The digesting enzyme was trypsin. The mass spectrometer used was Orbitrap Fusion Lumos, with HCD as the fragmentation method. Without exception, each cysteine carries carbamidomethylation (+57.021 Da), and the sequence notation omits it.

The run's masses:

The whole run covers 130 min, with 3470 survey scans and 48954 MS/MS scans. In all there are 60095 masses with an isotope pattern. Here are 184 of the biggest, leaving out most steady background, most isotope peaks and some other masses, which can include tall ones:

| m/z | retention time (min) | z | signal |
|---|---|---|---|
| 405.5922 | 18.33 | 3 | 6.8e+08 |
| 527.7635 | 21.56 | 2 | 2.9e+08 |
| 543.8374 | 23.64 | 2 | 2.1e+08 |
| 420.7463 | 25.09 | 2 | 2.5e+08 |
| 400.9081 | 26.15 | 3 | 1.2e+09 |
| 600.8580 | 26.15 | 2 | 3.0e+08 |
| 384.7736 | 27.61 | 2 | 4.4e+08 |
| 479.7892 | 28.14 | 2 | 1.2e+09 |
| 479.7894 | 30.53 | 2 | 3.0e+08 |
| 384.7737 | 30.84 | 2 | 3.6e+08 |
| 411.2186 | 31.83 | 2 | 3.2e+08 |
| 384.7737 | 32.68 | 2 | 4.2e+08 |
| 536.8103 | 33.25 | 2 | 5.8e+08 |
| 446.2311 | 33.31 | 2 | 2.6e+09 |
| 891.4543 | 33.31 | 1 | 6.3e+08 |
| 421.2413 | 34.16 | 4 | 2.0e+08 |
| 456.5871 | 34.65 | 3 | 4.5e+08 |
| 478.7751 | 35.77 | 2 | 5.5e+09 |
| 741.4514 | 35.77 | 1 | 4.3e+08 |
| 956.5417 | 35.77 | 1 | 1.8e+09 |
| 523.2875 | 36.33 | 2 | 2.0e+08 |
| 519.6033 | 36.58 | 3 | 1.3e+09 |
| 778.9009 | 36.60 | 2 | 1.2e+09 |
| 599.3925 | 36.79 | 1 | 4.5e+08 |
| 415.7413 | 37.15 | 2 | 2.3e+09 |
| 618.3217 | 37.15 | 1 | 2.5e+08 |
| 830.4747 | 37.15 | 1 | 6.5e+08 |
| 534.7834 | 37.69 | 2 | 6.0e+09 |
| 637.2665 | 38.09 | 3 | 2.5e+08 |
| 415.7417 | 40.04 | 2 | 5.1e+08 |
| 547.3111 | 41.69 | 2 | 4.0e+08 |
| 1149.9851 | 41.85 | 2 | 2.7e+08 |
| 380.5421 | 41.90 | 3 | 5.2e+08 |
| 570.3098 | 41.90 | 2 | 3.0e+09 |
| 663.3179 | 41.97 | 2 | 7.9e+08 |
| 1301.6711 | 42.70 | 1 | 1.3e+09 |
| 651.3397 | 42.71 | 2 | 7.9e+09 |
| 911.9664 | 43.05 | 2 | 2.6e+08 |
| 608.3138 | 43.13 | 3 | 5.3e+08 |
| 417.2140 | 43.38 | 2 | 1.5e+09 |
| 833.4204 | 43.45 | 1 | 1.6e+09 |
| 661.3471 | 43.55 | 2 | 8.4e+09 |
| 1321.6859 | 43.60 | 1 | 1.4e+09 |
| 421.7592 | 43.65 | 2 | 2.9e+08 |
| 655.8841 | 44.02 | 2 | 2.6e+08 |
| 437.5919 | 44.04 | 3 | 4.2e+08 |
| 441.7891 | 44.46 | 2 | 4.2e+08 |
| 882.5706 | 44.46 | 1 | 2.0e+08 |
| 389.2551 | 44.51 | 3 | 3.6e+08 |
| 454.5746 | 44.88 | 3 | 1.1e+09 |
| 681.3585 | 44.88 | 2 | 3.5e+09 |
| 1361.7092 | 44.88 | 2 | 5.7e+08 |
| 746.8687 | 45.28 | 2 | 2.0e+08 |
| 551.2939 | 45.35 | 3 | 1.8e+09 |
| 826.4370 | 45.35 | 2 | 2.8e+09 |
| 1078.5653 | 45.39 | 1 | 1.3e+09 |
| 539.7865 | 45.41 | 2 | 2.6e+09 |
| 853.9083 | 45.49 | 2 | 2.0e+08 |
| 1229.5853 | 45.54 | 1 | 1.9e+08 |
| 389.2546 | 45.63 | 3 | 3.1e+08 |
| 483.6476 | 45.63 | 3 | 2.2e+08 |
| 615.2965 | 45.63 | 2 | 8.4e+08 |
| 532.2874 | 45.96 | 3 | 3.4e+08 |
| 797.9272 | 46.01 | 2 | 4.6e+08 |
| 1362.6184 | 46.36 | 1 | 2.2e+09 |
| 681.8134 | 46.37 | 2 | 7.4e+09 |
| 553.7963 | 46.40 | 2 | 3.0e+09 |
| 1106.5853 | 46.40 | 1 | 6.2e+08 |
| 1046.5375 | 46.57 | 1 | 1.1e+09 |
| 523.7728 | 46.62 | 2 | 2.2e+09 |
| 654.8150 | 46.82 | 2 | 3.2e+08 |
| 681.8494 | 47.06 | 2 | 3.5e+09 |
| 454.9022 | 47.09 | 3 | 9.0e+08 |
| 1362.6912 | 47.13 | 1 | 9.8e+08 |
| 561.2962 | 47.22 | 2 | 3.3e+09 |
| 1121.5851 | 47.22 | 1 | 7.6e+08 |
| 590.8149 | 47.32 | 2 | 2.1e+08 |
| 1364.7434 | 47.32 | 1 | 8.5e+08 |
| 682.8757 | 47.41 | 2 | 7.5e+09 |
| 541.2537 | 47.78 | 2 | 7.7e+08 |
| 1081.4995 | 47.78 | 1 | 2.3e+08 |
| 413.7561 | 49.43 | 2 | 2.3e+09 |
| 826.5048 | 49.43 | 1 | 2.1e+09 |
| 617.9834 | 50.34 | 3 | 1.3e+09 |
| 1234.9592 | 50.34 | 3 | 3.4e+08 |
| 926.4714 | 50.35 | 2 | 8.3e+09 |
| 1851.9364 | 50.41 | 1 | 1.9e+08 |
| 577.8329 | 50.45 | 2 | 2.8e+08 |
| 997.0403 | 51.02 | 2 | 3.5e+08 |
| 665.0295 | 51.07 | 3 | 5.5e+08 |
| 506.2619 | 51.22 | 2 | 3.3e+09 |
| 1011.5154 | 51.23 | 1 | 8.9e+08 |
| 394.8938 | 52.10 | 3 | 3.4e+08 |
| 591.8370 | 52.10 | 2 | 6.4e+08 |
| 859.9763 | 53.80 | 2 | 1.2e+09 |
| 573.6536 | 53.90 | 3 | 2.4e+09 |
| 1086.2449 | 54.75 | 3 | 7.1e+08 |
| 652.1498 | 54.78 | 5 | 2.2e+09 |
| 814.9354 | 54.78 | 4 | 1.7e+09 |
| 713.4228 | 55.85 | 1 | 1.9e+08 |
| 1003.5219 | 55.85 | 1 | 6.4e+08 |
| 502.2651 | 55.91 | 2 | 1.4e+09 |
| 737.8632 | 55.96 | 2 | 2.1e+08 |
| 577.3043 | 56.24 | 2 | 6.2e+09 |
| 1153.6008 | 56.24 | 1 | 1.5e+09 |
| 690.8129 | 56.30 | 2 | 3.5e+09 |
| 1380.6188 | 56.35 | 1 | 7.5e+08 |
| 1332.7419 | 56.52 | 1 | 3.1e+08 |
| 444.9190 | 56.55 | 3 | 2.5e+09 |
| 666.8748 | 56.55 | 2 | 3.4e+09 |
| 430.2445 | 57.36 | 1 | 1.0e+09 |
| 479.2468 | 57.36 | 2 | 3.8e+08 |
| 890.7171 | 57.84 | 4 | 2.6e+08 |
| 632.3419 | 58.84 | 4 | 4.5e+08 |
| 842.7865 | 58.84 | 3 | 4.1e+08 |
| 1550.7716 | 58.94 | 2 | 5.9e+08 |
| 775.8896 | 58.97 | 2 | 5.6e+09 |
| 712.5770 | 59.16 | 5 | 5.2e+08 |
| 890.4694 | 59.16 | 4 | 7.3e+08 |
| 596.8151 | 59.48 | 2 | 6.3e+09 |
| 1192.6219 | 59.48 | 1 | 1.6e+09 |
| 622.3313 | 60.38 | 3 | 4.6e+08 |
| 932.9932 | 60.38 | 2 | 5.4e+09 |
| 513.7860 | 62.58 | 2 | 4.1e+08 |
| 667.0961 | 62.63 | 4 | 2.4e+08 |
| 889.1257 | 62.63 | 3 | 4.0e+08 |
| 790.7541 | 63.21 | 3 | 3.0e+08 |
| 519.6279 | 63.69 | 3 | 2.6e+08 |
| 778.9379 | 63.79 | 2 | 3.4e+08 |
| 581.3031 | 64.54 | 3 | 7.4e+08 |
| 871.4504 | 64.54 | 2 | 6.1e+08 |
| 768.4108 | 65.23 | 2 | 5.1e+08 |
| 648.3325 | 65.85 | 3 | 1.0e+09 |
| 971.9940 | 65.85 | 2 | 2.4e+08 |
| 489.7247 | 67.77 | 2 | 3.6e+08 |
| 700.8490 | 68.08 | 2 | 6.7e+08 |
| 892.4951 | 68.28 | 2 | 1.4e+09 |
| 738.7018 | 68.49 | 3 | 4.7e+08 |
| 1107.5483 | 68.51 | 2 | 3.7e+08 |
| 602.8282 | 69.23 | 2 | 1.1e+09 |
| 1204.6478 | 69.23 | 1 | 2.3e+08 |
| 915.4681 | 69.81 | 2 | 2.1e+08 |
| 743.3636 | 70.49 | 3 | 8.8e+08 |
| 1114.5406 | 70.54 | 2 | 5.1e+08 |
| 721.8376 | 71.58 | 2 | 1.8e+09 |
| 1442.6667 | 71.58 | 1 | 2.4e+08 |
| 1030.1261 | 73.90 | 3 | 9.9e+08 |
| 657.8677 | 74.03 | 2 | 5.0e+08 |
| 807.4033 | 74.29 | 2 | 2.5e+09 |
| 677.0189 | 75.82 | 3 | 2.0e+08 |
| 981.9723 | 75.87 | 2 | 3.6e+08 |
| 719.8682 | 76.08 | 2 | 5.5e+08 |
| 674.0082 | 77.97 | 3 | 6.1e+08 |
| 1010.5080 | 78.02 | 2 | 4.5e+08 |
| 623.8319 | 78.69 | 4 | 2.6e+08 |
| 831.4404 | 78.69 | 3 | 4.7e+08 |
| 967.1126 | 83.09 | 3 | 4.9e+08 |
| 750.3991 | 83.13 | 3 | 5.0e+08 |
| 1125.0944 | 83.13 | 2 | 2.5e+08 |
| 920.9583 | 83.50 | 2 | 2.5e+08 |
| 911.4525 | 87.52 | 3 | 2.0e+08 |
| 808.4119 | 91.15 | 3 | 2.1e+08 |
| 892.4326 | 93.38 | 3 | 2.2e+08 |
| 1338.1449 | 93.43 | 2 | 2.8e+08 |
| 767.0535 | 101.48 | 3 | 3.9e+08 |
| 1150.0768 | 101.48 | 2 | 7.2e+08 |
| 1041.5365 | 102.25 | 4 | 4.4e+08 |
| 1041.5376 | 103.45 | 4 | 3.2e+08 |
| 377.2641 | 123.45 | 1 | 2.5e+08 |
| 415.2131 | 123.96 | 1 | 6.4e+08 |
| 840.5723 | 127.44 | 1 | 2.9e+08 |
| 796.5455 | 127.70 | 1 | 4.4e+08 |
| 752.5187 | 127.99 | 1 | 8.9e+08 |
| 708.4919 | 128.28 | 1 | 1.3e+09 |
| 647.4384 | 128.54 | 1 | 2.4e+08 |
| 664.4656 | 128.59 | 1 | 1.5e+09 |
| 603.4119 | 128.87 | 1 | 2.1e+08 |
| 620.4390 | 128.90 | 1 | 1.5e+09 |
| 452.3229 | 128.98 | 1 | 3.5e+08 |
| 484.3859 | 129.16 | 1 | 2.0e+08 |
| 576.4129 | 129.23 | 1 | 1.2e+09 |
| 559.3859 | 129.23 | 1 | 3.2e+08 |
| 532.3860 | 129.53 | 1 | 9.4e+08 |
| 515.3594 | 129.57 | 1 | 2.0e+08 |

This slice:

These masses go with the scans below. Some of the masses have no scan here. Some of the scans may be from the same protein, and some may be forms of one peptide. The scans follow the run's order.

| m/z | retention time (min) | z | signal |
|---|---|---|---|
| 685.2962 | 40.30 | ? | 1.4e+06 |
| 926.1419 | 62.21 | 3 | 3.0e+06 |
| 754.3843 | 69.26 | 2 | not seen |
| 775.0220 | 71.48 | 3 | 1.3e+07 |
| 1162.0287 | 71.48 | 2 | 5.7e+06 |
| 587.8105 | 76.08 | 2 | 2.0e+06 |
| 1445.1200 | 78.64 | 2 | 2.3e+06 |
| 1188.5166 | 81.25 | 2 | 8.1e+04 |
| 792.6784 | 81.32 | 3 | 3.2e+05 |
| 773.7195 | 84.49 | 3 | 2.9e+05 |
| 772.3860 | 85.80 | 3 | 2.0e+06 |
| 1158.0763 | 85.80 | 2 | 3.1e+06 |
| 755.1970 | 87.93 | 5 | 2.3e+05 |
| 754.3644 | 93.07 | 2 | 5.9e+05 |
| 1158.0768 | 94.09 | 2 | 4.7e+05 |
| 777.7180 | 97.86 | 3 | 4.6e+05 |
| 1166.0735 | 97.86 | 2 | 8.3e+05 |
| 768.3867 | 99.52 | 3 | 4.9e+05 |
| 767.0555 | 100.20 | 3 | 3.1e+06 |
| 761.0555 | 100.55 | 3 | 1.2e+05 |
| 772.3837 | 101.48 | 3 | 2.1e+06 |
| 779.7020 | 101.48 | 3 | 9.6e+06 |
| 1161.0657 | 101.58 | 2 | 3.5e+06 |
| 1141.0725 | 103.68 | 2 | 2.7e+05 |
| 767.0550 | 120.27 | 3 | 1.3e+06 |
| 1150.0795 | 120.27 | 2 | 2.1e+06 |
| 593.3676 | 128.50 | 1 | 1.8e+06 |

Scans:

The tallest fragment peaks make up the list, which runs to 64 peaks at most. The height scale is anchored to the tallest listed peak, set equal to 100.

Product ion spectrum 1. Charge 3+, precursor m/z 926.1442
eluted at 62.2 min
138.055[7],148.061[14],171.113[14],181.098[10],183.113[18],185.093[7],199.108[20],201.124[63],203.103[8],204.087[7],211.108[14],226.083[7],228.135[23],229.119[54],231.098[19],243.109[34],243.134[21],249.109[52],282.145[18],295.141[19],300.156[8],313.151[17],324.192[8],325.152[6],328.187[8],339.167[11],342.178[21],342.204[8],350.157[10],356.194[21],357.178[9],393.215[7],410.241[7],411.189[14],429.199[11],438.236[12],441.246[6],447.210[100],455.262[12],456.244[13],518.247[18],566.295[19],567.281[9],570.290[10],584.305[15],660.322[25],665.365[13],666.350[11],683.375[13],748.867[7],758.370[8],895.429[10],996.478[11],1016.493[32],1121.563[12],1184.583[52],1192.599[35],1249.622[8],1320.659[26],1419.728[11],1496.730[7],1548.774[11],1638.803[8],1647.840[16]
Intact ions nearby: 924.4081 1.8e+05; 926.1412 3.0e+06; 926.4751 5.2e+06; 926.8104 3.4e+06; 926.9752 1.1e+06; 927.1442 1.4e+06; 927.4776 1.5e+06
Identified fragments:
ion	m/z
y4	447.210
a2	201.124
b2	229.119
y2	249.109
int NQ	243.109
int IN	228.135
int INQ	356.194
int NQV	342.178
int PT	199.108
y2-H2O	231.098
b5-H2O	566.295
int PTT-H2O	282.145
y5	518.247
b5	584.305
int GL	171.113
b2-H2O	211.108
y1	148.061
b4	456.244
b6	683.375
b6-H2O	665.365
int VINQ	455.262
b4-H2O	438.236
y4-H2O	429.199
b6-NH3	666.350
y3	350.157
int PT-H2O	181.098
int EVGA	357.178
b5-NH3	567.281
b3-H2O	324.192
int TT	203.103
int VVE	328.187
b3	342.204
y16	1638.803
int PTT	300.156
int TT-H2O	185.093
int NQVV	441.246
Assignment: EVINQVVEVGAPVTHKGDESGLAPTTE (0.90)

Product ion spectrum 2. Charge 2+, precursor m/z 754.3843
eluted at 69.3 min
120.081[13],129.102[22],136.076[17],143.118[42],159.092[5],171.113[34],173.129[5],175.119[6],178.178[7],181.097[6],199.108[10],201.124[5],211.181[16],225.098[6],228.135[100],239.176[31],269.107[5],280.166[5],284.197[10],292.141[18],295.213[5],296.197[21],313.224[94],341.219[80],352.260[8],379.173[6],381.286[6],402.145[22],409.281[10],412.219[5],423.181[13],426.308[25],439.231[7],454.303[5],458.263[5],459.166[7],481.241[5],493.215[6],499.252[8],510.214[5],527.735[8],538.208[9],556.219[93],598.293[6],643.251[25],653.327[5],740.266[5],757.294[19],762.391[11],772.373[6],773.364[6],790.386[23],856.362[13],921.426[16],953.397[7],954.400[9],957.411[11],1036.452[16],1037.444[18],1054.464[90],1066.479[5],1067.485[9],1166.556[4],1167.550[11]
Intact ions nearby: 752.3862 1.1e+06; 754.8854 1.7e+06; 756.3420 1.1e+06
Identified fragments:
ion	m/z
b3	228.135
a4	313.224
y5	556.219
y10	1054.464
b4	341.219
a2	143.118
b2	171.113
y6	643.251
a5	426.308
y3	402.145
y7	757.294
y10-NH3	1037.444
int PGH	292.141
y10-H2O	1036.452
int PGHM	423.181
y8	856.362
y11	1167.550
y9	957.411
int IGL	284.197
int PT	199.108
y5-H2O	538.208
y10++	527.735
int PTVNS	499.252
y4	459.166
int PT-H2O	181.097
int SPGH	379.173
y7-NH3	740.266
b5	454.303
int HM	269.107
int TV	201.124
int PTVN	412.219
int TV-CO	173.129
Assignment: GIGLIPTVNSPGHMD (0.99)

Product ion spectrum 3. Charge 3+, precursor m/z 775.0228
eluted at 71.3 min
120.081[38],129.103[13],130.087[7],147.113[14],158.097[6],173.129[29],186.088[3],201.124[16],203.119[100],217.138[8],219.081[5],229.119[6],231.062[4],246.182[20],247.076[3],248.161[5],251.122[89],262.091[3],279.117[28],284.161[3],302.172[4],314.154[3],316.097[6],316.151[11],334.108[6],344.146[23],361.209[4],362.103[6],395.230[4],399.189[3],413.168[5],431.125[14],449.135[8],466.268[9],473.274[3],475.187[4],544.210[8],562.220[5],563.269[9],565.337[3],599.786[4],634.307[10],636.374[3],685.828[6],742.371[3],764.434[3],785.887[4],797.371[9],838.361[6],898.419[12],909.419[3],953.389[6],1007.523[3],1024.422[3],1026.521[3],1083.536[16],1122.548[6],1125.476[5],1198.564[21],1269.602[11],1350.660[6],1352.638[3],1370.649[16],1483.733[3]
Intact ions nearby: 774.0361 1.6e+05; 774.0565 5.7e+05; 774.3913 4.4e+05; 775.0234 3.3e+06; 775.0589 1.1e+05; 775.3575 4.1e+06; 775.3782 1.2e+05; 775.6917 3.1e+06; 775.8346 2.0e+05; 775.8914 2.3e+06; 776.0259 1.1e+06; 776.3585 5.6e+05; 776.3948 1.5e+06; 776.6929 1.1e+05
Identified fragments:
ion	m/z
a2	251.122
imm. F	120.081
int SI-CO	173.129
b2	279.117
int LDD	344.146
y11	1198.564
y2	246.182
int SI	201.124
y10	1083.536
y13	1370.649
y1	147.113
y1-H2O	129.103
y8	898.419
y12	1269.602
y6	634.307
y7	797.371
y5	563.269
int DDMS	449.135
y1-NH3	130.087
int DDM	362.103
y13++	685.828
int DMS	334.108
int LD	229.119
int DMS-H2O	316.097
int MS	219.081
y3	361.209
int MLDD	475.187
y11++	599.786
y15++	785.887
int DD	231.062
int SIT	302.172
y7++	399.189
y13-H2O	1352.638
int DM	247.076
y9	1026.521
int SIT-H2O	284.161
y14++	742.371
y14	1483.733
Assignment: FMLDDMSITAN[Deamidated]GKTYASDDVK (0.99)

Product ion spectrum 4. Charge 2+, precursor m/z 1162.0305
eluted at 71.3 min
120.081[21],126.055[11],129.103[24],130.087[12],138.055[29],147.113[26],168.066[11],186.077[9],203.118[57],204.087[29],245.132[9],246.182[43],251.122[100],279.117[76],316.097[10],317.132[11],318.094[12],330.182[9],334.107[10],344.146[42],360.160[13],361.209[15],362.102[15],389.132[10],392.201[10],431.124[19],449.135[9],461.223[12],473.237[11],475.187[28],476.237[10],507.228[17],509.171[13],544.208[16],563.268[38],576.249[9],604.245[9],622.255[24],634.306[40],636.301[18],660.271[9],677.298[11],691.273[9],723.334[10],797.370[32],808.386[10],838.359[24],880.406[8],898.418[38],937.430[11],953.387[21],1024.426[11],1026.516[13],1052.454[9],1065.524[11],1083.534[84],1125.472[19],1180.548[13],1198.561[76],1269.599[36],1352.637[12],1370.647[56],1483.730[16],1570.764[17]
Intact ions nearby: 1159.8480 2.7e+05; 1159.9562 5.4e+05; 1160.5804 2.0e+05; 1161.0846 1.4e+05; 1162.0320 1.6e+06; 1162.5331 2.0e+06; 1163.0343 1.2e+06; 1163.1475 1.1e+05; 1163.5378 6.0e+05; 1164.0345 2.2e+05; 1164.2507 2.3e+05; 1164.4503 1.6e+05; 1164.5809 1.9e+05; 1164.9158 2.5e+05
The same neutral mass as scan 3, in a different charge state and at about the same time. The peaks in common include scan 3's y7, y8, y9, y10, y11, y12, y13 and y14.
Identified fragments:
ion	m/z
a2	251.122
y10	1083.534
b2	279.117
y11	1198.561
y13	1370.647
y2	246.182
int LDD	344.146
y6	634.306
y8	898.418
y5	563.268
y12	1269.599
y7	797.370
int MLDD	475.187
y1	147.113
y1-H2O	129.103
b5	622.255
imm. F	120.081
y15	1570.764
b4	507.228
y14	1483.730
int DDM	362.102
y3	361.209
int MLD	360.160
y11-H2O	1180.548
y9	1026.516
y1-NH3	130.087
y13-H2O	1352.637
int SDD	318.094
y10-H2O	1065.524
y4	476.237
int DMS	334.107
int DMS-H2O	316.097
b3	392.201
int ASDD	389.132
b5-H2O	604.245
int DDMS	449.135
int ML	245.132
y8-H2O	880.406
Assignment: FMLDDMSITAN[Deamidated]GKTYASDDVK (0.99)

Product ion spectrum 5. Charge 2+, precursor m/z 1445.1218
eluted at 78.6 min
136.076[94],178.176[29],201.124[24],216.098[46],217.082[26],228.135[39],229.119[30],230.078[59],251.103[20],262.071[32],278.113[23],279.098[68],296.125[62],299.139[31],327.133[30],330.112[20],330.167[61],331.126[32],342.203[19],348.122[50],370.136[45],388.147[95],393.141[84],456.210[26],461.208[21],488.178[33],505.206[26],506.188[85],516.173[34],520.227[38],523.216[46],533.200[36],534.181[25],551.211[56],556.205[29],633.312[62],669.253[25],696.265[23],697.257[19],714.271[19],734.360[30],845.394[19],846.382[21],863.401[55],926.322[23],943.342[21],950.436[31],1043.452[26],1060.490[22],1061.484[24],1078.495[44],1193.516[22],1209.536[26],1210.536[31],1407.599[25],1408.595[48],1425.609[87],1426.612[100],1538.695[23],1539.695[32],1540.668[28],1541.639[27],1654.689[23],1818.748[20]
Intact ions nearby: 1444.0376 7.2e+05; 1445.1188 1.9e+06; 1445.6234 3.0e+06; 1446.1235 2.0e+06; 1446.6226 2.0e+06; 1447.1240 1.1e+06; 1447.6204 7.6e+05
Identified fragments:
ion	m/z
b4	388.147
imm. Y	136.076
int NDY	393.141
y2-NH3	279.098
y2	296.125
int PNGNHL	633.312
int TDL	330.167
b5	551.211
int MTD	348.122
a5	523.216
b4-H2O	370.136
int PNGNH	520.227
b5-H2O	533.200
int TND	331.126
int NDP	327.133
int NDYY	556.205
b5-NH3	534.181
y24-H2O++	1407.599
b8-NH3	926.322
y2-H2O	278.113
b6-H2O	696.265
b8	943.342
int MTDL	461.208
int MTD-H2O	330.112
int DLI	342.203
b6	714.271
Assignment: GTNDYYNDPNGNHLTESQMTDLINY (0.60)

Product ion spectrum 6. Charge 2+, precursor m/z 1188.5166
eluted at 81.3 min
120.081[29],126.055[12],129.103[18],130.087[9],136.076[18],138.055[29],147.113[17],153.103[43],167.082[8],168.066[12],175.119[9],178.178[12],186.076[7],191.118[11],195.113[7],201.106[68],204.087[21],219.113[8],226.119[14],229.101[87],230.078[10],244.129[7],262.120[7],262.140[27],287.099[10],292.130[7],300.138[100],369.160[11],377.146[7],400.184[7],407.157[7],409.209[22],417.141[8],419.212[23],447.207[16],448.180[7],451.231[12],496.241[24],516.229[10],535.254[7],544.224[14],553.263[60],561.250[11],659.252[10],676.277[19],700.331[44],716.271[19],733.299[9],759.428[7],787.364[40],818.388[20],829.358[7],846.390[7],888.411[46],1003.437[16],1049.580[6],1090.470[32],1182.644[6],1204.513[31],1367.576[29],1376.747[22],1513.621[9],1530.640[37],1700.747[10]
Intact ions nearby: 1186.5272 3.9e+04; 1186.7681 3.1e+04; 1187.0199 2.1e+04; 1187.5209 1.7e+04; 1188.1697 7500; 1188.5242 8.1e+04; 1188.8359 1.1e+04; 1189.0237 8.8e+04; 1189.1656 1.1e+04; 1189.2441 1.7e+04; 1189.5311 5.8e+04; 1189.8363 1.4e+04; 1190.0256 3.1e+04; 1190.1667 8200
Identified fragments:
ion	m/z
b3	300.138
b2	229.101
a2	201.106
y5	553.263
y8	888.411
y6	700.331
y7	787.364
y13	1530.640
y10	1090.470
y11	1204.513
y12	1367.576
imm. F	120.081
y2	262.140
y4	496.241
a4	419.212
y3	409.209
a8	818.388
b6	676.277
b7-NH3	716.271
y1-H2O	129.103
imm. Y	136.076
y1	147.113
y9	1003.437
b4	447.207
b5-NH3	544.224
b5	561.250
int AF-CO	191.118
int ND	230.078
b6-NH3	659.252
int NDG	287.099
y15	1700.747
b7	733.299
y13-NH3	1513.621
y1-NH3	130.087
int AF	219.113
int FND	377.146
int GSFD	407.157
int SFG	292.130
b8	846.390
int AFND	448.180
int NDGI	400.184
b8-NH3	829.358
y5-H2O	535.254
y2-H2O	244.129
int FN	262.120
Assignment: PMAFNDGIYYNSDTSFGSFDK (0.99)

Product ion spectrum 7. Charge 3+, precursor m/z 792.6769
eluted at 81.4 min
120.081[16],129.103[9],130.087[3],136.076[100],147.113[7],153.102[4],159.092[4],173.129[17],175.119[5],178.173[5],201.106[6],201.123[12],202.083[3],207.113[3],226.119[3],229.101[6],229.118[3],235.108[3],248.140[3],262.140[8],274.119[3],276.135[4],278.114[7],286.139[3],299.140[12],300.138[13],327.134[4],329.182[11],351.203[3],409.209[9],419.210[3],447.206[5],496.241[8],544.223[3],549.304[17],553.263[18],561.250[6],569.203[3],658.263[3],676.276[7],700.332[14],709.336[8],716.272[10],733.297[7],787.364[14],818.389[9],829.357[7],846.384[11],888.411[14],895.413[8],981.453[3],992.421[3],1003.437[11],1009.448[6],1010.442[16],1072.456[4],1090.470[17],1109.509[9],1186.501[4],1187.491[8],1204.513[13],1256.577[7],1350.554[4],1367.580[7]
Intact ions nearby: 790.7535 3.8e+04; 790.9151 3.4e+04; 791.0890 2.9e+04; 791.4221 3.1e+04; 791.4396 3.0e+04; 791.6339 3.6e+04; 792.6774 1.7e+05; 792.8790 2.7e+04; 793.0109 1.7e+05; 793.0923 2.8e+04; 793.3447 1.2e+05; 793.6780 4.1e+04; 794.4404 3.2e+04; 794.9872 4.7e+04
The same neutral mass as scan 6, in a different charge state and at about the same time. Recurring here: scan 6's y5, y6, y7, y8, y9, y10, y11 and y12.
Identified fragments:
ion	m/z
imm. Y	136.076
y5	553.263
y10	1090.470
imm. F	120.081
y8	888.411
y7	787.364
y6	700.332
y11	1204.513
b3	300.138
int YY-CO	299.140
b8	846.384
y9	1003.437
b7-NH3	716.272
a8	818.389
y1-H2O	129.103
y3	409.209
y4	496.241
y11-NH3	1187.491
y2	262.140
b6	676.276
y12	1367.580
b7	733.297
int YN	278.114
y1	147.113
b8-NH3	829.357
a2	201.106
b5	561.250
b2	229.101
b9	1009.448
b4	447.206
int YY	327.134
y11-H2O	1186.501
y12-NH3	1350.554
y10-H2O	1072.456
int DGI	286.139
int NS	202.083
b6-H2O	658.263
b5-NH3	544.223
b9-NH3	992.421
int SF-CO	207.113
y1-NH3	130.087
int SF	235.108
a9	981.453
a4	419.210
Assignment: PMAFNDGIYYNSDTSFGSFDK (0.99)

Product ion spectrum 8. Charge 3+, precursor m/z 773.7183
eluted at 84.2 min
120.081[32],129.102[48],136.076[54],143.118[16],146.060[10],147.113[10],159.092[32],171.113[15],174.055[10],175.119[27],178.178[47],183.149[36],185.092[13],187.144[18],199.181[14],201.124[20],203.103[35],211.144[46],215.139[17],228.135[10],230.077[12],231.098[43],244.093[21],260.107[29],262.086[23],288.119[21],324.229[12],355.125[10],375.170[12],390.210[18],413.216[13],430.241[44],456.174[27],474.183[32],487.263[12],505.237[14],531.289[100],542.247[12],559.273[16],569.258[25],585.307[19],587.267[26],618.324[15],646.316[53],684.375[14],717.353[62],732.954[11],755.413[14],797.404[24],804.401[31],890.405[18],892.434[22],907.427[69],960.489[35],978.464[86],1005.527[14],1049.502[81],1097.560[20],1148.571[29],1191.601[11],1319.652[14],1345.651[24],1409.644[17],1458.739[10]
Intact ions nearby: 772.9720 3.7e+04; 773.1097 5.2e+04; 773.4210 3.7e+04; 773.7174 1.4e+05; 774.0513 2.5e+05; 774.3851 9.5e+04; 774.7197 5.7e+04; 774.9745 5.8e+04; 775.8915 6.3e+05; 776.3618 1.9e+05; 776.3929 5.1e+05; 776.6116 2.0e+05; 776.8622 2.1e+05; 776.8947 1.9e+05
Identified fragments:
ion	m/z
y5	531.289
y9	978.464
y10	1049.502
y8	907.427
y7	717.353
y6	646.316
int IP	211.144
y4	430.241
b2	231.098
int IP-CO	183.149
a2	203.103
imm. W	159.092
b5	474.183
y11	1148.571
b5-H2O	456.174
y1	175.119
b6	587.267
b6-H2O	569.258
b8	797.404
y14-CH4SO	1345.651
int GGM[Oxidation]	262.086
int GAD	244.093
b3	288.119
int PIIGGM[Oxidation]	585.307
y8-NH3	890.405
y14	1409.644
int IG-CO	143.118
a6	559.273
int IG	171.113
int PS	185.092
y4-NH3	413.216
int IPI	324.229
int IGGM[Oxidation]	375.170
int IGG	228.135
y15-CH4SO	1458.739
Assignment: TEGADIPIIGGM[Oxidation]VAAW[Trp->Kynurenin]ADTPSAR (0.90)

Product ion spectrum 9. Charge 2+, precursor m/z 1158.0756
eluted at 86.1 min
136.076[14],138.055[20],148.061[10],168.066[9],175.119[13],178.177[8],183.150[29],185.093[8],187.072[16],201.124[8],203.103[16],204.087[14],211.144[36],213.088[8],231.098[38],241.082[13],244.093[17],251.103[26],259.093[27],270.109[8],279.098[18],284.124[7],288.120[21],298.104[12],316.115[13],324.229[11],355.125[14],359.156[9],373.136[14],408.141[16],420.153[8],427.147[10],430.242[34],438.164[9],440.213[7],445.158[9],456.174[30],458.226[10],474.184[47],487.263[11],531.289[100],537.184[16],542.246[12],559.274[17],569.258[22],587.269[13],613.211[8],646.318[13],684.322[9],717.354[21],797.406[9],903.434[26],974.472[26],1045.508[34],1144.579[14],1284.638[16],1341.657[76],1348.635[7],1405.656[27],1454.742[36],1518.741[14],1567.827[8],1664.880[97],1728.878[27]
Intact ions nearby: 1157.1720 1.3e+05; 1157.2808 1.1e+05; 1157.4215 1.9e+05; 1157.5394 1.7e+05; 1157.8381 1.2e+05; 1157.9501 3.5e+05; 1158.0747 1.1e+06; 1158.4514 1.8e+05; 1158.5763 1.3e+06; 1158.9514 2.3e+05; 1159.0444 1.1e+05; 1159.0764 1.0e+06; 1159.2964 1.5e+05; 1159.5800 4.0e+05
Compared with scan 8, this peptide measures about 4.00 Da lighter. Shared peaks include that scan's b5, b6, b8, y1, y4, y5, y6 and y7. Moved by the same mass: scan 8's y8 to 903.434, y9 to 974.472, y10 to 1045.508, y11 to 1144.579, y14 to 1405.656.
Identified fragments:
ion	m/z
y5	531.289
y17-CH4SO	1664.880
y14-CH4SO	1341.657
b5	474.184
b2	231.098
y15-CH4SO	1454.742
int IP	211.144
y4	430.242
y10	1045.508
b5-H2O	456.174
int IP-CO	183.150
y14	1405.656
y17	1728.878
y9	974.472
y8	903.434
b6-H2O	569.258
y7	717.354
b3	288.120
a6	559.274
int GAD	244.093
y13-CH4SO	1284.638
a2	203.103
int EG	187.072
y11	1144.579
y15	1518.741
int EGAD	373.136
y1	175.119
b6	587.269
y6	646.318
int IPI	324.229
b7	684.322
b4	359.156
b8	797.406
int PS	185.093
b3-H2O	270.109
b2-H2O	213.088
y16-CH4SO	1567.827
y13	1348.635
Assignment: TEGADIPIIGGM[Oxidation]VAAWADTPSAR (0.99)

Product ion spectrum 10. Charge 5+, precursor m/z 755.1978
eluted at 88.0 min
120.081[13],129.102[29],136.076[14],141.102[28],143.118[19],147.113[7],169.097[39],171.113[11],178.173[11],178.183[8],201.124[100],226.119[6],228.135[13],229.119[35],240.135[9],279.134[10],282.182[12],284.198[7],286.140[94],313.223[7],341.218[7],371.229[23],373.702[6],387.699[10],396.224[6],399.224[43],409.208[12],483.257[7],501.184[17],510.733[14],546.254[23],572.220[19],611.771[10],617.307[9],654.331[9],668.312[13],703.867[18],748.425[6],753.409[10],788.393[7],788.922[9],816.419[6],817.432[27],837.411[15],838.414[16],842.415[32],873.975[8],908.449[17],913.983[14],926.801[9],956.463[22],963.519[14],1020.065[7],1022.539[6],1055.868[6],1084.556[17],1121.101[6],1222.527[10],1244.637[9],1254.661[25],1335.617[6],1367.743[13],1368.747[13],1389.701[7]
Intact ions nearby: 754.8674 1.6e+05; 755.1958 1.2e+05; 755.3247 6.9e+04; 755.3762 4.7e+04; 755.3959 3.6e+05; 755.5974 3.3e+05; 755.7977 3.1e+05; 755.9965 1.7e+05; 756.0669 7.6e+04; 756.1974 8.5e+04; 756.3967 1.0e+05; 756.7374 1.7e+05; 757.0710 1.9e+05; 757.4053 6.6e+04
Identified fragments:
ion	m/z
a2	201.124
b3	286.140
b4	399.224
int PA	169.097
b2	229.119
y7	842.415
y1-H2O	129.102
int PA-CO	141.102
y11	1254.661
a4	371.229
y8	956.463
int IG-CO	143.118
y9	1084.556
y16++	913.983
y17++	963.519
imm. F	120.081
int IN	228.135
y12 M+1	1368.747
y12	1367.743
y3	409.208
int IPA	282.182
int IG	171.113
y25+++	926.801
y5	617.307
y1	147.113
int IGL	284.198
int PAINS	483.257
y25++	1389.701
y18++	1020.065
y13++	748.425
int PQ	226.119
int PAIN	396.224
y20++	1121.101
Assignment: DIGLIPAINSPGHMDAMLVAMEKLGIKNPQAHFDK (0.99)

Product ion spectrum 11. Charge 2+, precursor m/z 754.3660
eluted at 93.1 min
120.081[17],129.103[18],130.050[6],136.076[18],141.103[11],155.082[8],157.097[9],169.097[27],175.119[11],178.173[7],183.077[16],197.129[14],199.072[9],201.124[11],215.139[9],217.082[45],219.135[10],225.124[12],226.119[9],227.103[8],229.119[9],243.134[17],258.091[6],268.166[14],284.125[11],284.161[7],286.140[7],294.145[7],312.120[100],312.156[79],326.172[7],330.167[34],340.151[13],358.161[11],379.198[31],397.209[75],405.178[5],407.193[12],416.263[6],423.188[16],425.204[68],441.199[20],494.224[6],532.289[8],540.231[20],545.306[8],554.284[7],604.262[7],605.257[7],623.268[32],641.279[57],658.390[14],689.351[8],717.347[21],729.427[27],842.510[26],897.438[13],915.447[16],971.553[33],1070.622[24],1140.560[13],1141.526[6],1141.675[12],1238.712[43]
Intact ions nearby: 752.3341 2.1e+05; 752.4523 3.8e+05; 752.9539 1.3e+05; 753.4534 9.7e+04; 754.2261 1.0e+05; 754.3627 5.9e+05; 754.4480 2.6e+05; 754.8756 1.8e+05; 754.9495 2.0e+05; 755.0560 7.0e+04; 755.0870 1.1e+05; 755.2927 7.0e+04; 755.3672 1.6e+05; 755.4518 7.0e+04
Identified fragments:
ion	m/z
b6	717.347
imm. Y	136.076
b8	915.447
b11-H2O	1140.560
b8-H2O	897.438
y2-H2O	201.124
y2	219.135
a6	689.351
b5	604.262
y5	494.224
Assignment: YPEVDLPTVGSMLS (0.80)

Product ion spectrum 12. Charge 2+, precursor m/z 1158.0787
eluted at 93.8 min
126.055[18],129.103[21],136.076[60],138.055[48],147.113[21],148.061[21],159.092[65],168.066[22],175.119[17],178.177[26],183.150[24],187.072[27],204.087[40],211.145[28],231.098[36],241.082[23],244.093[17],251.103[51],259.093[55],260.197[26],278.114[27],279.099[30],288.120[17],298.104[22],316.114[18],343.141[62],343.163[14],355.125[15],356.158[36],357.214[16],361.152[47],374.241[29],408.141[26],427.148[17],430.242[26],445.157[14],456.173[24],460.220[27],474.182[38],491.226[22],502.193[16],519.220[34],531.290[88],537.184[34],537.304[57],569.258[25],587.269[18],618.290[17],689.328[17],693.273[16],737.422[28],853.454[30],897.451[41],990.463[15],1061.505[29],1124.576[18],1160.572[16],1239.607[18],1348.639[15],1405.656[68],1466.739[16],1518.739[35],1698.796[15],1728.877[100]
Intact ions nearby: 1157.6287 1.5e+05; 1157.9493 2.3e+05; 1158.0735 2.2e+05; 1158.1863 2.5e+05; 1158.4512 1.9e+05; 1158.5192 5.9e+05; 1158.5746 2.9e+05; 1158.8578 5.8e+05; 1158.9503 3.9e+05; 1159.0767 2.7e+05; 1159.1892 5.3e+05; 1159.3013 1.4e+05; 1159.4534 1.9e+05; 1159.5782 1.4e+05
Same precursor as scan 9, but 8 min later. A modification may sit on another residue here, which would move the fragments between the two sites. Shared peaks include that scan's b6, y1, y4, y5, y13, y14, y15 and y17.
Identified fragments:
ion	m/z
y17	1728.877
y5	531.290
y14	1405.656
imm. W	159.092
b5	474.182
b2	231.098
y15	1518.739
y10	1061.505
y4	430.242
b6-H2O	569.258
b5-H2O	456.173
b6	587.269
int GAD	244.093
b3	288.120
y1	175.119
y11	1160.572
y9	990.463
y13	1348.639
Assignment: TEGADIPIIGGMVAAW[Oxidation]ADTPSAR (0.98)

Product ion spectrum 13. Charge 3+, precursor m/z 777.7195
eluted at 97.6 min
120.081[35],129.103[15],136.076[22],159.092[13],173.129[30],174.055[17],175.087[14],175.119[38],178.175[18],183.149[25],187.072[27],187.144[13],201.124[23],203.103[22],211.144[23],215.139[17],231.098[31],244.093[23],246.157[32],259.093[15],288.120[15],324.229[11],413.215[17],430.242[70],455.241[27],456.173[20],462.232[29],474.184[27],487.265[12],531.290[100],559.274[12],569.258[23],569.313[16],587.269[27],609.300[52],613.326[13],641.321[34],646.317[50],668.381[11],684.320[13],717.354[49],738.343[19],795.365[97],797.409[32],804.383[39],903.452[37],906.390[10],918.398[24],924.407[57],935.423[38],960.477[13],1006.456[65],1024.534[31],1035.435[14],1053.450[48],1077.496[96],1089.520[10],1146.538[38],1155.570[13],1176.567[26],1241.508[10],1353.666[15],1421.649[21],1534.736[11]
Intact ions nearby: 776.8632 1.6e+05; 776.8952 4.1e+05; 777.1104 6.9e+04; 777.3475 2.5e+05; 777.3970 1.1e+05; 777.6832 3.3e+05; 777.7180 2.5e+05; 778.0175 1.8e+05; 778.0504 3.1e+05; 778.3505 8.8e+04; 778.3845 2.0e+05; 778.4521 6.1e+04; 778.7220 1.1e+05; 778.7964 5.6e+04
Compared with scan 12, this peptide measures about 15.99 Da heavier. Shared peaks include scan 12's b2, b3, b5, b6, y1, y4 and y5. Moved by the same mass: that scan's y9 to 1006.456, y10 to 1077.496, y11 to 1176.567, y14 to 1421.649, y15 to 1534.736.
Identified fragments:
ion	m/z
y5	531.290
y10	1077.496
y4	430.242
y9	1006.456
y6	646.317
y7	717.354
y1	175.119
y8	935.423
b8	797.409
y2	246.157
b2	231.098
b11	1024.534
b6	587.269
b5	474.184
int EG	187.072
y11	1176.567
int IP-CO	183.149
y8-NH3	918.398
b6-H2O	569.258
int IP	211.144
int GAD	244.093
a2	203.103
y14	1421.649
b5-H2O	456.173
y4-NH3	413.215
int PIIGGM	569.313
b3	288.120
b12	1155.570
b7	684.320
imm. W	159.092
a6	559.274
y15	1534.736
int IPI	324.229
Assignment: TEGADIPIIGGMVAAW[Dioxidation]ADTPSAR (0.90)

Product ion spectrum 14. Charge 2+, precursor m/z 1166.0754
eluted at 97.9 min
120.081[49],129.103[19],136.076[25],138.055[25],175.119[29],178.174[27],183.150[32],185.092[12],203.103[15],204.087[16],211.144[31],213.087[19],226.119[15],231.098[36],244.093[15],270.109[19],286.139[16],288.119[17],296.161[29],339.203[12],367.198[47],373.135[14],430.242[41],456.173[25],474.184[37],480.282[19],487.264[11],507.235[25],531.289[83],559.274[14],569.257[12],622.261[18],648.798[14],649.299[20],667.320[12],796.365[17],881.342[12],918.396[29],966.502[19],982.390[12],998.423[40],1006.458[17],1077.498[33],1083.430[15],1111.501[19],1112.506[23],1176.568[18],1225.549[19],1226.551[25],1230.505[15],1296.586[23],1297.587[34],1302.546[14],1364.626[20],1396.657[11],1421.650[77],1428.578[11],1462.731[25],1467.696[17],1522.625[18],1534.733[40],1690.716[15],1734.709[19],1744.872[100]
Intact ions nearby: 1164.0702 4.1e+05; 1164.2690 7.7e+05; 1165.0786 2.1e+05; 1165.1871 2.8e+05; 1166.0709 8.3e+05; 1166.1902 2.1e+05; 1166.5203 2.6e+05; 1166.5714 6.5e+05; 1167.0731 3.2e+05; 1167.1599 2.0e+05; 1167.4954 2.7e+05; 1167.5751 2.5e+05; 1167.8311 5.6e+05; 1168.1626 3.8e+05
Same neutral mass as scan 13, at another charge and at about the same time. The peaks in common include that scan's y1, y4, y5, y9, y10, y11, y14 and y15.
Identified fragments:
ion	m/z
y17	1744.872
y5	531.289
y14	1421.650
y4	430.242
y15	1534.733
b5	474.184
b2	231.098
y10	1077.498
int IP-CO	183.150
int IP	211.144
y8-NH3	918.396
y1	175.119
b5-H2O	456.173
y13	1364.626
b3-H2O	270.109
b2-H2O	213.087
y11	1176.568
y9	1006.458
b3	288.119
int TPS	286.139
a2	203.103
int GAD	244.093
int EGAD	373.135
b6-H2O	569.257
int PS	185.092
Assignment: TEGADIPIIGGMVAAW[Dioxidation]ADTPSAR (0.85)

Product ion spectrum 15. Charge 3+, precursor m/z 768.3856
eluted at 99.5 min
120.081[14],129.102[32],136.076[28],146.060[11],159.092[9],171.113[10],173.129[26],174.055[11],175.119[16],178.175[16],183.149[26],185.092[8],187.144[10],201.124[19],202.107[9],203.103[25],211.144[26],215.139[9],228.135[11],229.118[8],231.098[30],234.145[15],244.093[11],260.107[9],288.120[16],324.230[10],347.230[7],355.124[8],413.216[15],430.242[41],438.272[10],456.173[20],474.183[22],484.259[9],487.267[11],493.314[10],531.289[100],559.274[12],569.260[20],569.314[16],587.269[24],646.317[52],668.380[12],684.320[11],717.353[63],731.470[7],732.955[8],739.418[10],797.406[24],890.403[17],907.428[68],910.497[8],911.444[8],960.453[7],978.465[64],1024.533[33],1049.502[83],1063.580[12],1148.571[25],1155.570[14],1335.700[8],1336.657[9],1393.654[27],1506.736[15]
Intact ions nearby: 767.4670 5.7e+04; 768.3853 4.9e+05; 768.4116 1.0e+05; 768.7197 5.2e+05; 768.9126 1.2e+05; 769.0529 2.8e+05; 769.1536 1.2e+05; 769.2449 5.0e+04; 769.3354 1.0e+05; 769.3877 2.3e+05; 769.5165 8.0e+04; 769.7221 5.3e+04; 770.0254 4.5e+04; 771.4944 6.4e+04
Compared with scan 8, this peptide measures about 16.00 Da lighter. Recurring here: that scan's y4, y5, y6, y7, y8, y9, y10 and y11. Shifted by that mass: scan 8's y14 to 1393.654.
Identified fragments:
ion	m/z
y5	531.289
y10	1049.502
y8	907.428
y9	978.465
y7	717.353
y6	646.317
y4	430.242
b11	1024.533
b2	231.098
y14	1393.654
int IP	211.144
int IP-CO	183.149
a2	203.103
y11	1148.571
b8	797.406
b6	587.269
b5	474.183
b5-H2O	456.173
b6-H2O	569.260
int DI-CO	201.124
y8-NH3	890.403
y1	175.119
int PIIGGM	569.314
b3	288.120
y15	1506.736
y4-NH3	413.216
b12	1155.570
a6	559.274
int IGG	228.135
b7	684.320
int GAD	244.093
int IPI	324.230
int IG	171.113
int PIIGG	438.272
imm. W	159.092
int PS	185.092
int DI	229.118
b9	910.497
y9-H2O	960.453
Assignment: TEGADIPIIGGMVAAW[Trp->Kynurenin]ADTPSAR (0.90)

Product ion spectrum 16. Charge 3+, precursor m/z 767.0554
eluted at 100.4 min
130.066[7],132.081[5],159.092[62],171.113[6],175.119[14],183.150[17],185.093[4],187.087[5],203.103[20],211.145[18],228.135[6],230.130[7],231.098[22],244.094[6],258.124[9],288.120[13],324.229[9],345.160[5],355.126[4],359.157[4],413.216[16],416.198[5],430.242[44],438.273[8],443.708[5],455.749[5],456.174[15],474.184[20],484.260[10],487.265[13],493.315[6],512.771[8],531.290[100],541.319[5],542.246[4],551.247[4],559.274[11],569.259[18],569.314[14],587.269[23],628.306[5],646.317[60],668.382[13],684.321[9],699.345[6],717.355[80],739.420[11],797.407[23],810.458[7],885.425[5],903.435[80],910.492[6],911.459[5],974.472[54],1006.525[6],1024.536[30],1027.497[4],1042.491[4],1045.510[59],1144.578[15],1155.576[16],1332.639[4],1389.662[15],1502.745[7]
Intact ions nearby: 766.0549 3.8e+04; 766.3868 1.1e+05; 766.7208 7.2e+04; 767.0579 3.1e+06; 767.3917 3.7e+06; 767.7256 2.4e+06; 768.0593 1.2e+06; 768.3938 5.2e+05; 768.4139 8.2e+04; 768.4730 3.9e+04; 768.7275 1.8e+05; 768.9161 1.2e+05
Against scan 15, the neutral mass is about 3.99 Da lighter. The peaks in common include that scan's b9, b11, b12, y1, y4, y5, y6 and y7. Shifted by that mass: scan 15's y8 to 903.435, y9 to 974.472, y10 to 1045.510, y11 to 1144.578, y14 to 1389.662.
Identified fragments:
ion	m/z
y5	531.290
y7	717.355
y8	903.435
imm. W	159.092
y6	646.317
y10	1045.510
y9	974.472
y4	430.242
b11	1024.536
b8	797.407
b6	587.269
b2	231.098
a2	203.103
b5	474.184
b6-H2O	569.259
int IP	211.145
int IP-CO	183.150
b12	1155.576
y4-NH3	413.216
y14	1389.662
y11	1144.578
b5-H2O	456.174
int PIIGGM	569.314
y1	175.119
b3	288.120
a6	559.274
b7	684.321
int IPI	324.229
int AW	258.124
int PIIGG	438.273
int AW-CO	230.130
y15	1502.745
y7-H2O	699.345
y20++	1006.525
b9	910.492
int IGG	228.135
int IG	171.113
int GAD	244.094
y8-NH3++	443.708
y8-H2O	885.425
int GGMV	345.160
y6-H2O	628.306
y13	1332.639
b4	359.157
y10-H2O	1027.497
int PS	185.093
Assignment: TEGADIPIIGGMVAAWADTPSAR (0.99)

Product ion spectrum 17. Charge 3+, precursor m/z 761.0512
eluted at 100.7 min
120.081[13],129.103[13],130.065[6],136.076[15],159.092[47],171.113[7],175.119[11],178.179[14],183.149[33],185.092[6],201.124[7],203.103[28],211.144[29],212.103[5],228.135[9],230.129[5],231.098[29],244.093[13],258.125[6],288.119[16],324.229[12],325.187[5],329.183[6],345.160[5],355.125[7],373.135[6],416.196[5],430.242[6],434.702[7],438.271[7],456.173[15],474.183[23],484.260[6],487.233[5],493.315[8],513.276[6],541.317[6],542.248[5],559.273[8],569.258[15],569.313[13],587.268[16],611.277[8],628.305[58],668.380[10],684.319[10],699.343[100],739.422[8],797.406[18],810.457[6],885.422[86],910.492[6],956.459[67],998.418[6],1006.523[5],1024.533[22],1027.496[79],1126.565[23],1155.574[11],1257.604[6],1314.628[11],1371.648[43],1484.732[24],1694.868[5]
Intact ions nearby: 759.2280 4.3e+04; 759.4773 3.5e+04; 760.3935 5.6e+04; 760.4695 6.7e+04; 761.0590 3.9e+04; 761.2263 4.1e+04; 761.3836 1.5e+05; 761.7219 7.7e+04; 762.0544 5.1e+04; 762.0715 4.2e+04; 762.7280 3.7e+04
Relative to scan 16, the neutral mass is about 18.01 Da lighter. The peaks in common include scan 16's b6, b7, b8, b9, b11, b12, y1 and y4. Moved by the same mass: scan 16's y5 to 513.276, y6 to 628.305, y7 to 699.343, y8 to 885.422, y9 to 956.459.
Identified fragments:
ion	m/z
y7	699.343
y8	885.422
y10	1027.496
y9	956.459
y6	628.305
imm. W	159.092
y14	1371.648
int IP-CO	183.149
b2	231.098
int IP	211.144
a2	203.103
y15	1484.732
y11	1126.565
b5	474.183
b11	1024.533
b8	797.406
b6	587.268
b3	288.119
b5-H2O	456.173
b6-H2O	569.258
int PIIGGM	569.313
int GAD	244.093
int IPI	324.229
b12	1155.574
y13	1314.628
y1	175.119
b7	684.319
int IGG	228.135
a6	559.273
y6-NH3	611.277
int PIIGG	438.271
int IG	171.113
y8-NH3++	434.702
int AW	258.125
y4	430.242
int EGAD	373.135
int PS	185.092
b9	910.492
y5	513.276
y12	1257.604
int AW-CO	230.129
y17	1694.868
b11-H2O	1006.523
int GGMV	345.160
Assignment: TEGADIPIIGGMVAAWADT[Dehydrated]PSAR (0.55); alternatively TEGADIPIIGGMVAAWAD[Dehydrated]TPSAR (0.30)
Localization is not certain.

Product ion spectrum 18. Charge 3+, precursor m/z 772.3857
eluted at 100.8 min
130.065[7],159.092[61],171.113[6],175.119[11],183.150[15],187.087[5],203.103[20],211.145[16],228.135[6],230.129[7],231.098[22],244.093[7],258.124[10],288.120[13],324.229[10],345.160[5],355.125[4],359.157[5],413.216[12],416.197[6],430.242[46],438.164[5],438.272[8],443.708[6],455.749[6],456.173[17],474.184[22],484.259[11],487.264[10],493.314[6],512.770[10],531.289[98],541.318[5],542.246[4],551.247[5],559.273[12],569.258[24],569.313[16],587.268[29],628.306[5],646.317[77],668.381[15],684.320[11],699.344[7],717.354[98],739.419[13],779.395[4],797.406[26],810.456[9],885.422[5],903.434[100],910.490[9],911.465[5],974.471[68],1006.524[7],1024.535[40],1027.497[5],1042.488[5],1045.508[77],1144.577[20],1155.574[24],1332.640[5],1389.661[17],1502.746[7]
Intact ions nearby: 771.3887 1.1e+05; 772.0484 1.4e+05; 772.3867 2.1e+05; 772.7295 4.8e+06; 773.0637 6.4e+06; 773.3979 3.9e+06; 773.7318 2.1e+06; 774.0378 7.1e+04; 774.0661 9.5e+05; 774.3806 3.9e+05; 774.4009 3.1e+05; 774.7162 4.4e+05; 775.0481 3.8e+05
Same neutral mass as scan 9, in a different charge state, but 15 min later. The peaks in common include scan 9's y4, y5, y6, y7, y8, y9, y10 and y11.
Identified fragments:
ion	m/z
y8	903.434
y7	717.354
y5	531.289
y10	1045.508
y6	646.317
y9	974.471
imm. W	159.092
y4	430.242
b11	1024.535
b6	587.268
b8	797.406
b6-H2O	569.258
b2	231.098
b5	474.184
y11	1144.577
a2	203.103
b5-H2O	456.173
int IP	211.145
int IP-CO	183.150
b3	288.120
y4-NH3	413.216
a6	559.273
y1	175.119
b7	684.320
int AW	258.124
int IPI	324.229
b9	910.490
int PIIGG	438.272
y7-H2O	699.344
b11-H2O	1006.524
int AW-CO	230.129
int GAD	244.093
int IG	171.113
y8-NH3++	443.708
int IGG	228.135
y8-H2O	885.422
y6-H2O	628.306
y10-H2O	1027.497
b4	359.157
b8-H2O	779.395
Assignment: TEGADIPIIGGM[Oxidation]VAAWADTPSAR (0.99)

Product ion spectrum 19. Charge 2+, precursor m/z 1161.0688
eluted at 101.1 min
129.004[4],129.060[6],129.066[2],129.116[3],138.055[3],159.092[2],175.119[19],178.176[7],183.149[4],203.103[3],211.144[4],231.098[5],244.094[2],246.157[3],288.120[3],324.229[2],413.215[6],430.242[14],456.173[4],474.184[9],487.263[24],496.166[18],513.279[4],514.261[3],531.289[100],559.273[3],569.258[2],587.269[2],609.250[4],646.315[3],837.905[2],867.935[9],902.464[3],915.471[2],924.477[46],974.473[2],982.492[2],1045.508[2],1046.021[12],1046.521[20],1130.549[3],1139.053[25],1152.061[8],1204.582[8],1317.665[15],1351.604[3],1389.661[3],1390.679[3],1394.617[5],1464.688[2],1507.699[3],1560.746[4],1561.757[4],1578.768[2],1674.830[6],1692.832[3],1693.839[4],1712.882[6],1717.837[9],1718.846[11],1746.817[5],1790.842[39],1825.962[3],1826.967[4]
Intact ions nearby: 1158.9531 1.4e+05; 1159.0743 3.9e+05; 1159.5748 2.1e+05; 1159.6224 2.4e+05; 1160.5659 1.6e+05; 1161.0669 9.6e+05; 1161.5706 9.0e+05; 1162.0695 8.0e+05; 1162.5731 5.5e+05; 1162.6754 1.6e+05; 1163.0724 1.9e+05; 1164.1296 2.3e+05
Compared with scan 16, this peptide measures about 21.98 Da heavier. Shared peaks include scan 16's b3, y1, y4, y5, y6, y9, y10 and y14. Shifted by that mass: that scan's b5 to 496.166, b6 to 609.250, b11 to 1046.521.
Identified fragments:
ion	m/z
y5	531.289
b18	1790.842
b11	1046.521
y1	175.119
b5	496.166
y4	430.242
y21++	1046.021
precursor-H2O++	1152.061
y4-NH3	413.215
y17	1712.882
b2	231.098
int IP	211.144
y18 M+1	1826.967
int IP-CO	183.149
y5-H2O	513.279
b6	609.250
y18	1825.962
y5-NH3	514.261
a2	203.103
y14	1389.661
y6	646.315
b3	288.120
y2	246.157
y9	974.473
y10	1045.508
int IPI	324.229
imm. W	159.092
int GA	129.066
Assignment: TEGADIPIIGGMVAAWADTPSAR, carrying a sodium ion in place of a proton (+21.982 Da) at an undetermined site (0.90)

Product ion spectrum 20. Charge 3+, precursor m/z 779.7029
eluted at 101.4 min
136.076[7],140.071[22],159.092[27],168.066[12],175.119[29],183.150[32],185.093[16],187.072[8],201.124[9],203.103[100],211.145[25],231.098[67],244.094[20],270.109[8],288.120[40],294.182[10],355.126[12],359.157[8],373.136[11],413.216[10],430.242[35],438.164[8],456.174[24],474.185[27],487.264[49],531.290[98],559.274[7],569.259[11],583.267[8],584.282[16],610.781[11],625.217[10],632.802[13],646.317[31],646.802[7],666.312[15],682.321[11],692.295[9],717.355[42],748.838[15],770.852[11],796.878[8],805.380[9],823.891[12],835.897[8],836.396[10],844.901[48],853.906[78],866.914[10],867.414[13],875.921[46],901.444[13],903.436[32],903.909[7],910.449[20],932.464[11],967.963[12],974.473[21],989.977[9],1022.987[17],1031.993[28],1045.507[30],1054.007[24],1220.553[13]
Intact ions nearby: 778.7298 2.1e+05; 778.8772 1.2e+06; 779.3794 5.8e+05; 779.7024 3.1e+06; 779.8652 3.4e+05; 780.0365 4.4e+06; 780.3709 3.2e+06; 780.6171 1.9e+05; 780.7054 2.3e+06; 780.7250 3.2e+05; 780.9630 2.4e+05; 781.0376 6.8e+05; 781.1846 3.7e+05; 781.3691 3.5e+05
Identified fragments: -
Assignment: unassigned

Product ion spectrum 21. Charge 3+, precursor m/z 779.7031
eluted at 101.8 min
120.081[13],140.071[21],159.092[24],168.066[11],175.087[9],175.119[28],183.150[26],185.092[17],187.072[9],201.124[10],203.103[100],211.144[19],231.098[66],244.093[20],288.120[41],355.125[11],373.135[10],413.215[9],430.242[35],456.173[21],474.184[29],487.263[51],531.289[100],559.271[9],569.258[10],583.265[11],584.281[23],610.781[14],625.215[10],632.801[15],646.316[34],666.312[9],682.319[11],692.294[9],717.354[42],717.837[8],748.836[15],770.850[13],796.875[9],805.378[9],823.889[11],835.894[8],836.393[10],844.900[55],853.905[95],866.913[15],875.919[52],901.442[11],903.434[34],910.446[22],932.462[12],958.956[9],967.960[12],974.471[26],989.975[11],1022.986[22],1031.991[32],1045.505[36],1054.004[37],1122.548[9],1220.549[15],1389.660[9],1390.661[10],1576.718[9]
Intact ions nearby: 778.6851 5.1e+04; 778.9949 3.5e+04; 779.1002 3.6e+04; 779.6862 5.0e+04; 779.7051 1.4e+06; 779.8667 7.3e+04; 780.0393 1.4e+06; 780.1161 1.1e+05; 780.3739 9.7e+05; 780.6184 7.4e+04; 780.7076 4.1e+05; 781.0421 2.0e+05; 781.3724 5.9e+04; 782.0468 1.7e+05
Identified fragments: -
Assignment: not identified

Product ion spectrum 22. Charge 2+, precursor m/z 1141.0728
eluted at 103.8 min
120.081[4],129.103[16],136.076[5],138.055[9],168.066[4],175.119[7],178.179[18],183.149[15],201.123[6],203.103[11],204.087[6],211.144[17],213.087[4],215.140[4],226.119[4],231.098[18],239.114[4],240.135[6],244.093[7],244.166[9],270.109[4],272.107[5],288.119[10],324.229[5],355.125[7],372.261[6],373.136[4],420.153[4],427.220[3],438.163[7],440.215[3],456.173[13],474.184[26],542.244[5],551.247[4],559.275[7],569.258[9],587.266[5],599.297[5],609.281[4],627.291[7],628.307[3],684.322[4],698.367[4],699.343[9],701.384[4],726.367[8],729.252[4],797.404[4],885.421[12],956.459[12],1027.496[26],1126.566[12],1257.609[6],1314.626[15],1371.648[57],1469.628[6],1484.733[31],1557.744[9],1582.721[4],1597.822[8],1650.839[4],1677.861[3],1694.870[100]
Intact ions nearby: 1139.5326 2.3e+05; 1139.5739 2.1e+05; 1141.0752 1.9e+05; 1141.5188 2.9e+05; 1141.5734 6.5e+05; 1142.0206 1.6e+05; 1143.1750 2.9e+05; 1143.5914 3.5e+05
Relative to scan 16, this peptide measures about 18.01 Da lighter. Shared peaks include scan 16's b2, b3, b5, b6, b7, b8 and y1. Shifted by that mass: scan 16's y6 to 628.307, y7 to 699.343, y8 to 885.421, y9 to 956.459, y10 to 1027.496.
Identified fragments:
ion	m/z
y17	1694.870
y14	1371.648
y15	1484.733
y10	1027.496
b5	474.184
b2	231.098
int IP	211.144
int IP-CO	183.149
y13	1314.626
b5-H2O	456.173
y9	956.459
y11	1126.566
y8	885.421
a2	203.103
b3	288.119
b6-H2O	569.258
y7	699.343
y16	1597.822
int GAD	244.093
a6	559.275
y1	175.119
y12	1257.609
b6	587.266
int IPI	324.229
int EGAD	373.136
b3-H2O	270.109
b2-H2O	213.087
b8	797.404
b7	684.322
y6	628.307
Assignment: TEGADIPIIGGMVAAWAD[Dehydrated]TPSAR (0.65); alternatively TEGADIPIIGGMVAAWADT[Dehydrated]PSAR (0.10); alternatively TEGADIPIIGGMVAAWADTPS[Dehydrated]AR (0.10)
Localization is not certain.

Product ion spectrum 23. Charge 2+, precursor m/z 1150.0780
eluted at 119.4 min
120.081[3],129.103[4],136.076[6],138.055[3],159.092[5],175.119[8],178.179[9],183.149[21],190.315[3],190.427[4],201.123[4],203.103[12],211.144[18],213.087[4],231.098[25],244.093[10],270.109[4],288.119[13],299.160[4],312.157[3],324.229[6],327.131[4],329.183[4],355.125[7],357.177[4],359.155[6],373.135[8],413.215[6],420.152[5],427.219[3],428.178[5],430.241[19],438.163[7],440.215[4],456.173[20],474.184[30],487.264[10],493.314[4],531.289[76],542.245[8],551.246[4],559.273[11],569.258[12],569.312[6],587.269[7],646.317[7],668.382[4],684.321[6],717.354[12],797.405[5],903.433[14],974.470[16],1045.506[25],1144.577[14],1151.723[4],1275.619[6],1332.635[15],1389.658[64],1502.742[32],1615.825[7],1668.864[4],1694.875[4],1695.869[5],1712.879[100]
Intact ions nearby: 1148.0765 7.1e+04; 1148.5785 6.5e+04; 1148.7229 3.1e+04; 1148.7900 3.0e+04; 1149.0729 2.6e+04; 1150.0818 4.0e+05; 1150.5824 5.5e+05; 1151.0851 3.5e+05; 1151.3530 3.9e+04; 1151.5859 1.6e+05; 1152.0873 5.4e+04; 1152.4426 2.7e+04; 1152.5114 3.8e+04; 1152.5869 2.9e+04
The same neutral mass as scan 16, at another charge, but 19 min later. Recurring here: that scan's y7, y8, y9, y10, y11, y13, y14 and y15.
Identified fragments:
ion	m/z
y17	1712.879
y5	531.289
y14	1389.658
y15	1502.742
b5	474.184
y10	1045.506
b2	231.098
int IP-CO	183.149
b5-H2O	456.173
y4	430.241
int IP	211.144
y9	974.470
y13	1332.635
y11	1144.577
y8	903.433
b3	288.119
a2	203.103
b6-H2O	569.258
y7	717.354
a6	559.273
int GAD	244.093
int EGAD	373.135
y1	175.119
b6	587.269
y16	1615.825
y6	646.317
b4	359.155
b7	684.321
y4-NH3	413.215
y12	1275.619
int PIIGGM	569.312
int IPI	324.229
y17-NH3	1695.869
b8	797.405
imm. W	159.092
b3-H2O	270.109
int GADI	357.177
b2-H2O	213.087
y17-H2O	1694.875
Assignment: TEGADIPIIGGMVAAWADTPSAR (0.99)

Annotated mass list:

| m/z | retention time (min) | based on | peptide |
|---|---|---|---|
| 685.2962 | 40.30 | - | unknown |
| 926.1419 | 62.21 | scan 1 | EVINQVVEVGAPVTHKGDESGLAPTTE |
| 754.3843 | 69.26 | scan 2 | GIGLIPTVNSPGHMD |
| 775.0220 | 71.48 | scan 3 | FMLDDMSITAN[Deamidated]GKTYASDDVK |
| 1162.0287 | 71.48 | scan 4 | FMLDDMSITAN[Deamidated]GKTYASDDVK |
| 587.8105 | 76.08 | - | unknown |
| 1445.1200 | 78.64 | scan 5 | GTNDYYNDPNGNHLTESQMTDLINY (uncertain) |
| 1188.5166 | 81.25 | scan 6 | PMAFNDGIYYNSDTSFGSFDK |
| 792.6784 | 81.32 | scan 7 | PMAFNDGIYYNSDTSFGSFDK |
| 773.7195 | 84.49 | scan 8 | TEGADIPIIGGM[Oxidation]VAAW[Trp->Kynurenin]ADTPSAR |
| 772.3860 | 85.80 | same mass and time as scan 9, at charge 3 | TEGADIPIIGGM[Oxidation]VAAWADTPSAR |
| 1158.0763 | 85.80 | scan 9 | TEGADIPIIGGM[Oxidation]VAAWADTPSAR |
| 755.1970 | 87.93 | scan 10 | DIGLIPAINSPGHMDAMLVAMEKLGIKNPQAHFDK |
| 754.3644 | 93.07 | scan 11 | YPEVDLPTVGSMLS (uncertain) |
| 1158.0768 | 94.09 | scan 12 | TEGADIPIIGGMVAAW[Oxidation]ADTPSAR |
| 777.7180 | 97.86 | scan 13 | TEGADIPIIGGMVAAW[Dioxidation]ADTPSAR |
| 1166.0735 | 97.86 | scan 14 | TEGADIPIIGGMVAAW[Dioxidation]ADTPSAR |
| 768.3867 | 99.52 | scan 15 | TEGADIPIIGGMVAAW[Trp->Kynurenin]ADTPSAR |
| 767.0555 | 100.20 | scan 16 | TEGADIPIIGGMVAAWADTPSAR |
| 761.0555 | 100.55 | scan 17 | TEGADIPIIGGMVAAWADT[Dehydrated]PSAR (site uncertain) |
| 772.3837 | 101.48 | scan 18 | TEGADIPIIGGM[Oxidation]VAAWADTPSAR |
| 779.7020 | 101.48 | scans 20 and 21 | unknown |
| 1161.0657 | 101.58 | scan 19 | TEGADIPIIGGMVAAWADTPSAR with a sodium ion in place of a proton (+21.982 Da) (unlocalised) |
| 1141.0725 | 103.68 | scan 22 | TEGADIPIIGGMVAAWAD[Dehydrated]TPSAR (site uncertain) |
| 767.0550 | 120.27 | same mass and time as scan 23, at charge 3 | TEGADIPIIGGMVAAWADTPSAR |
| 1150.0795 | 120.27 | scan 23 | TEGADIPIIGGMVAAWADTPSAR |
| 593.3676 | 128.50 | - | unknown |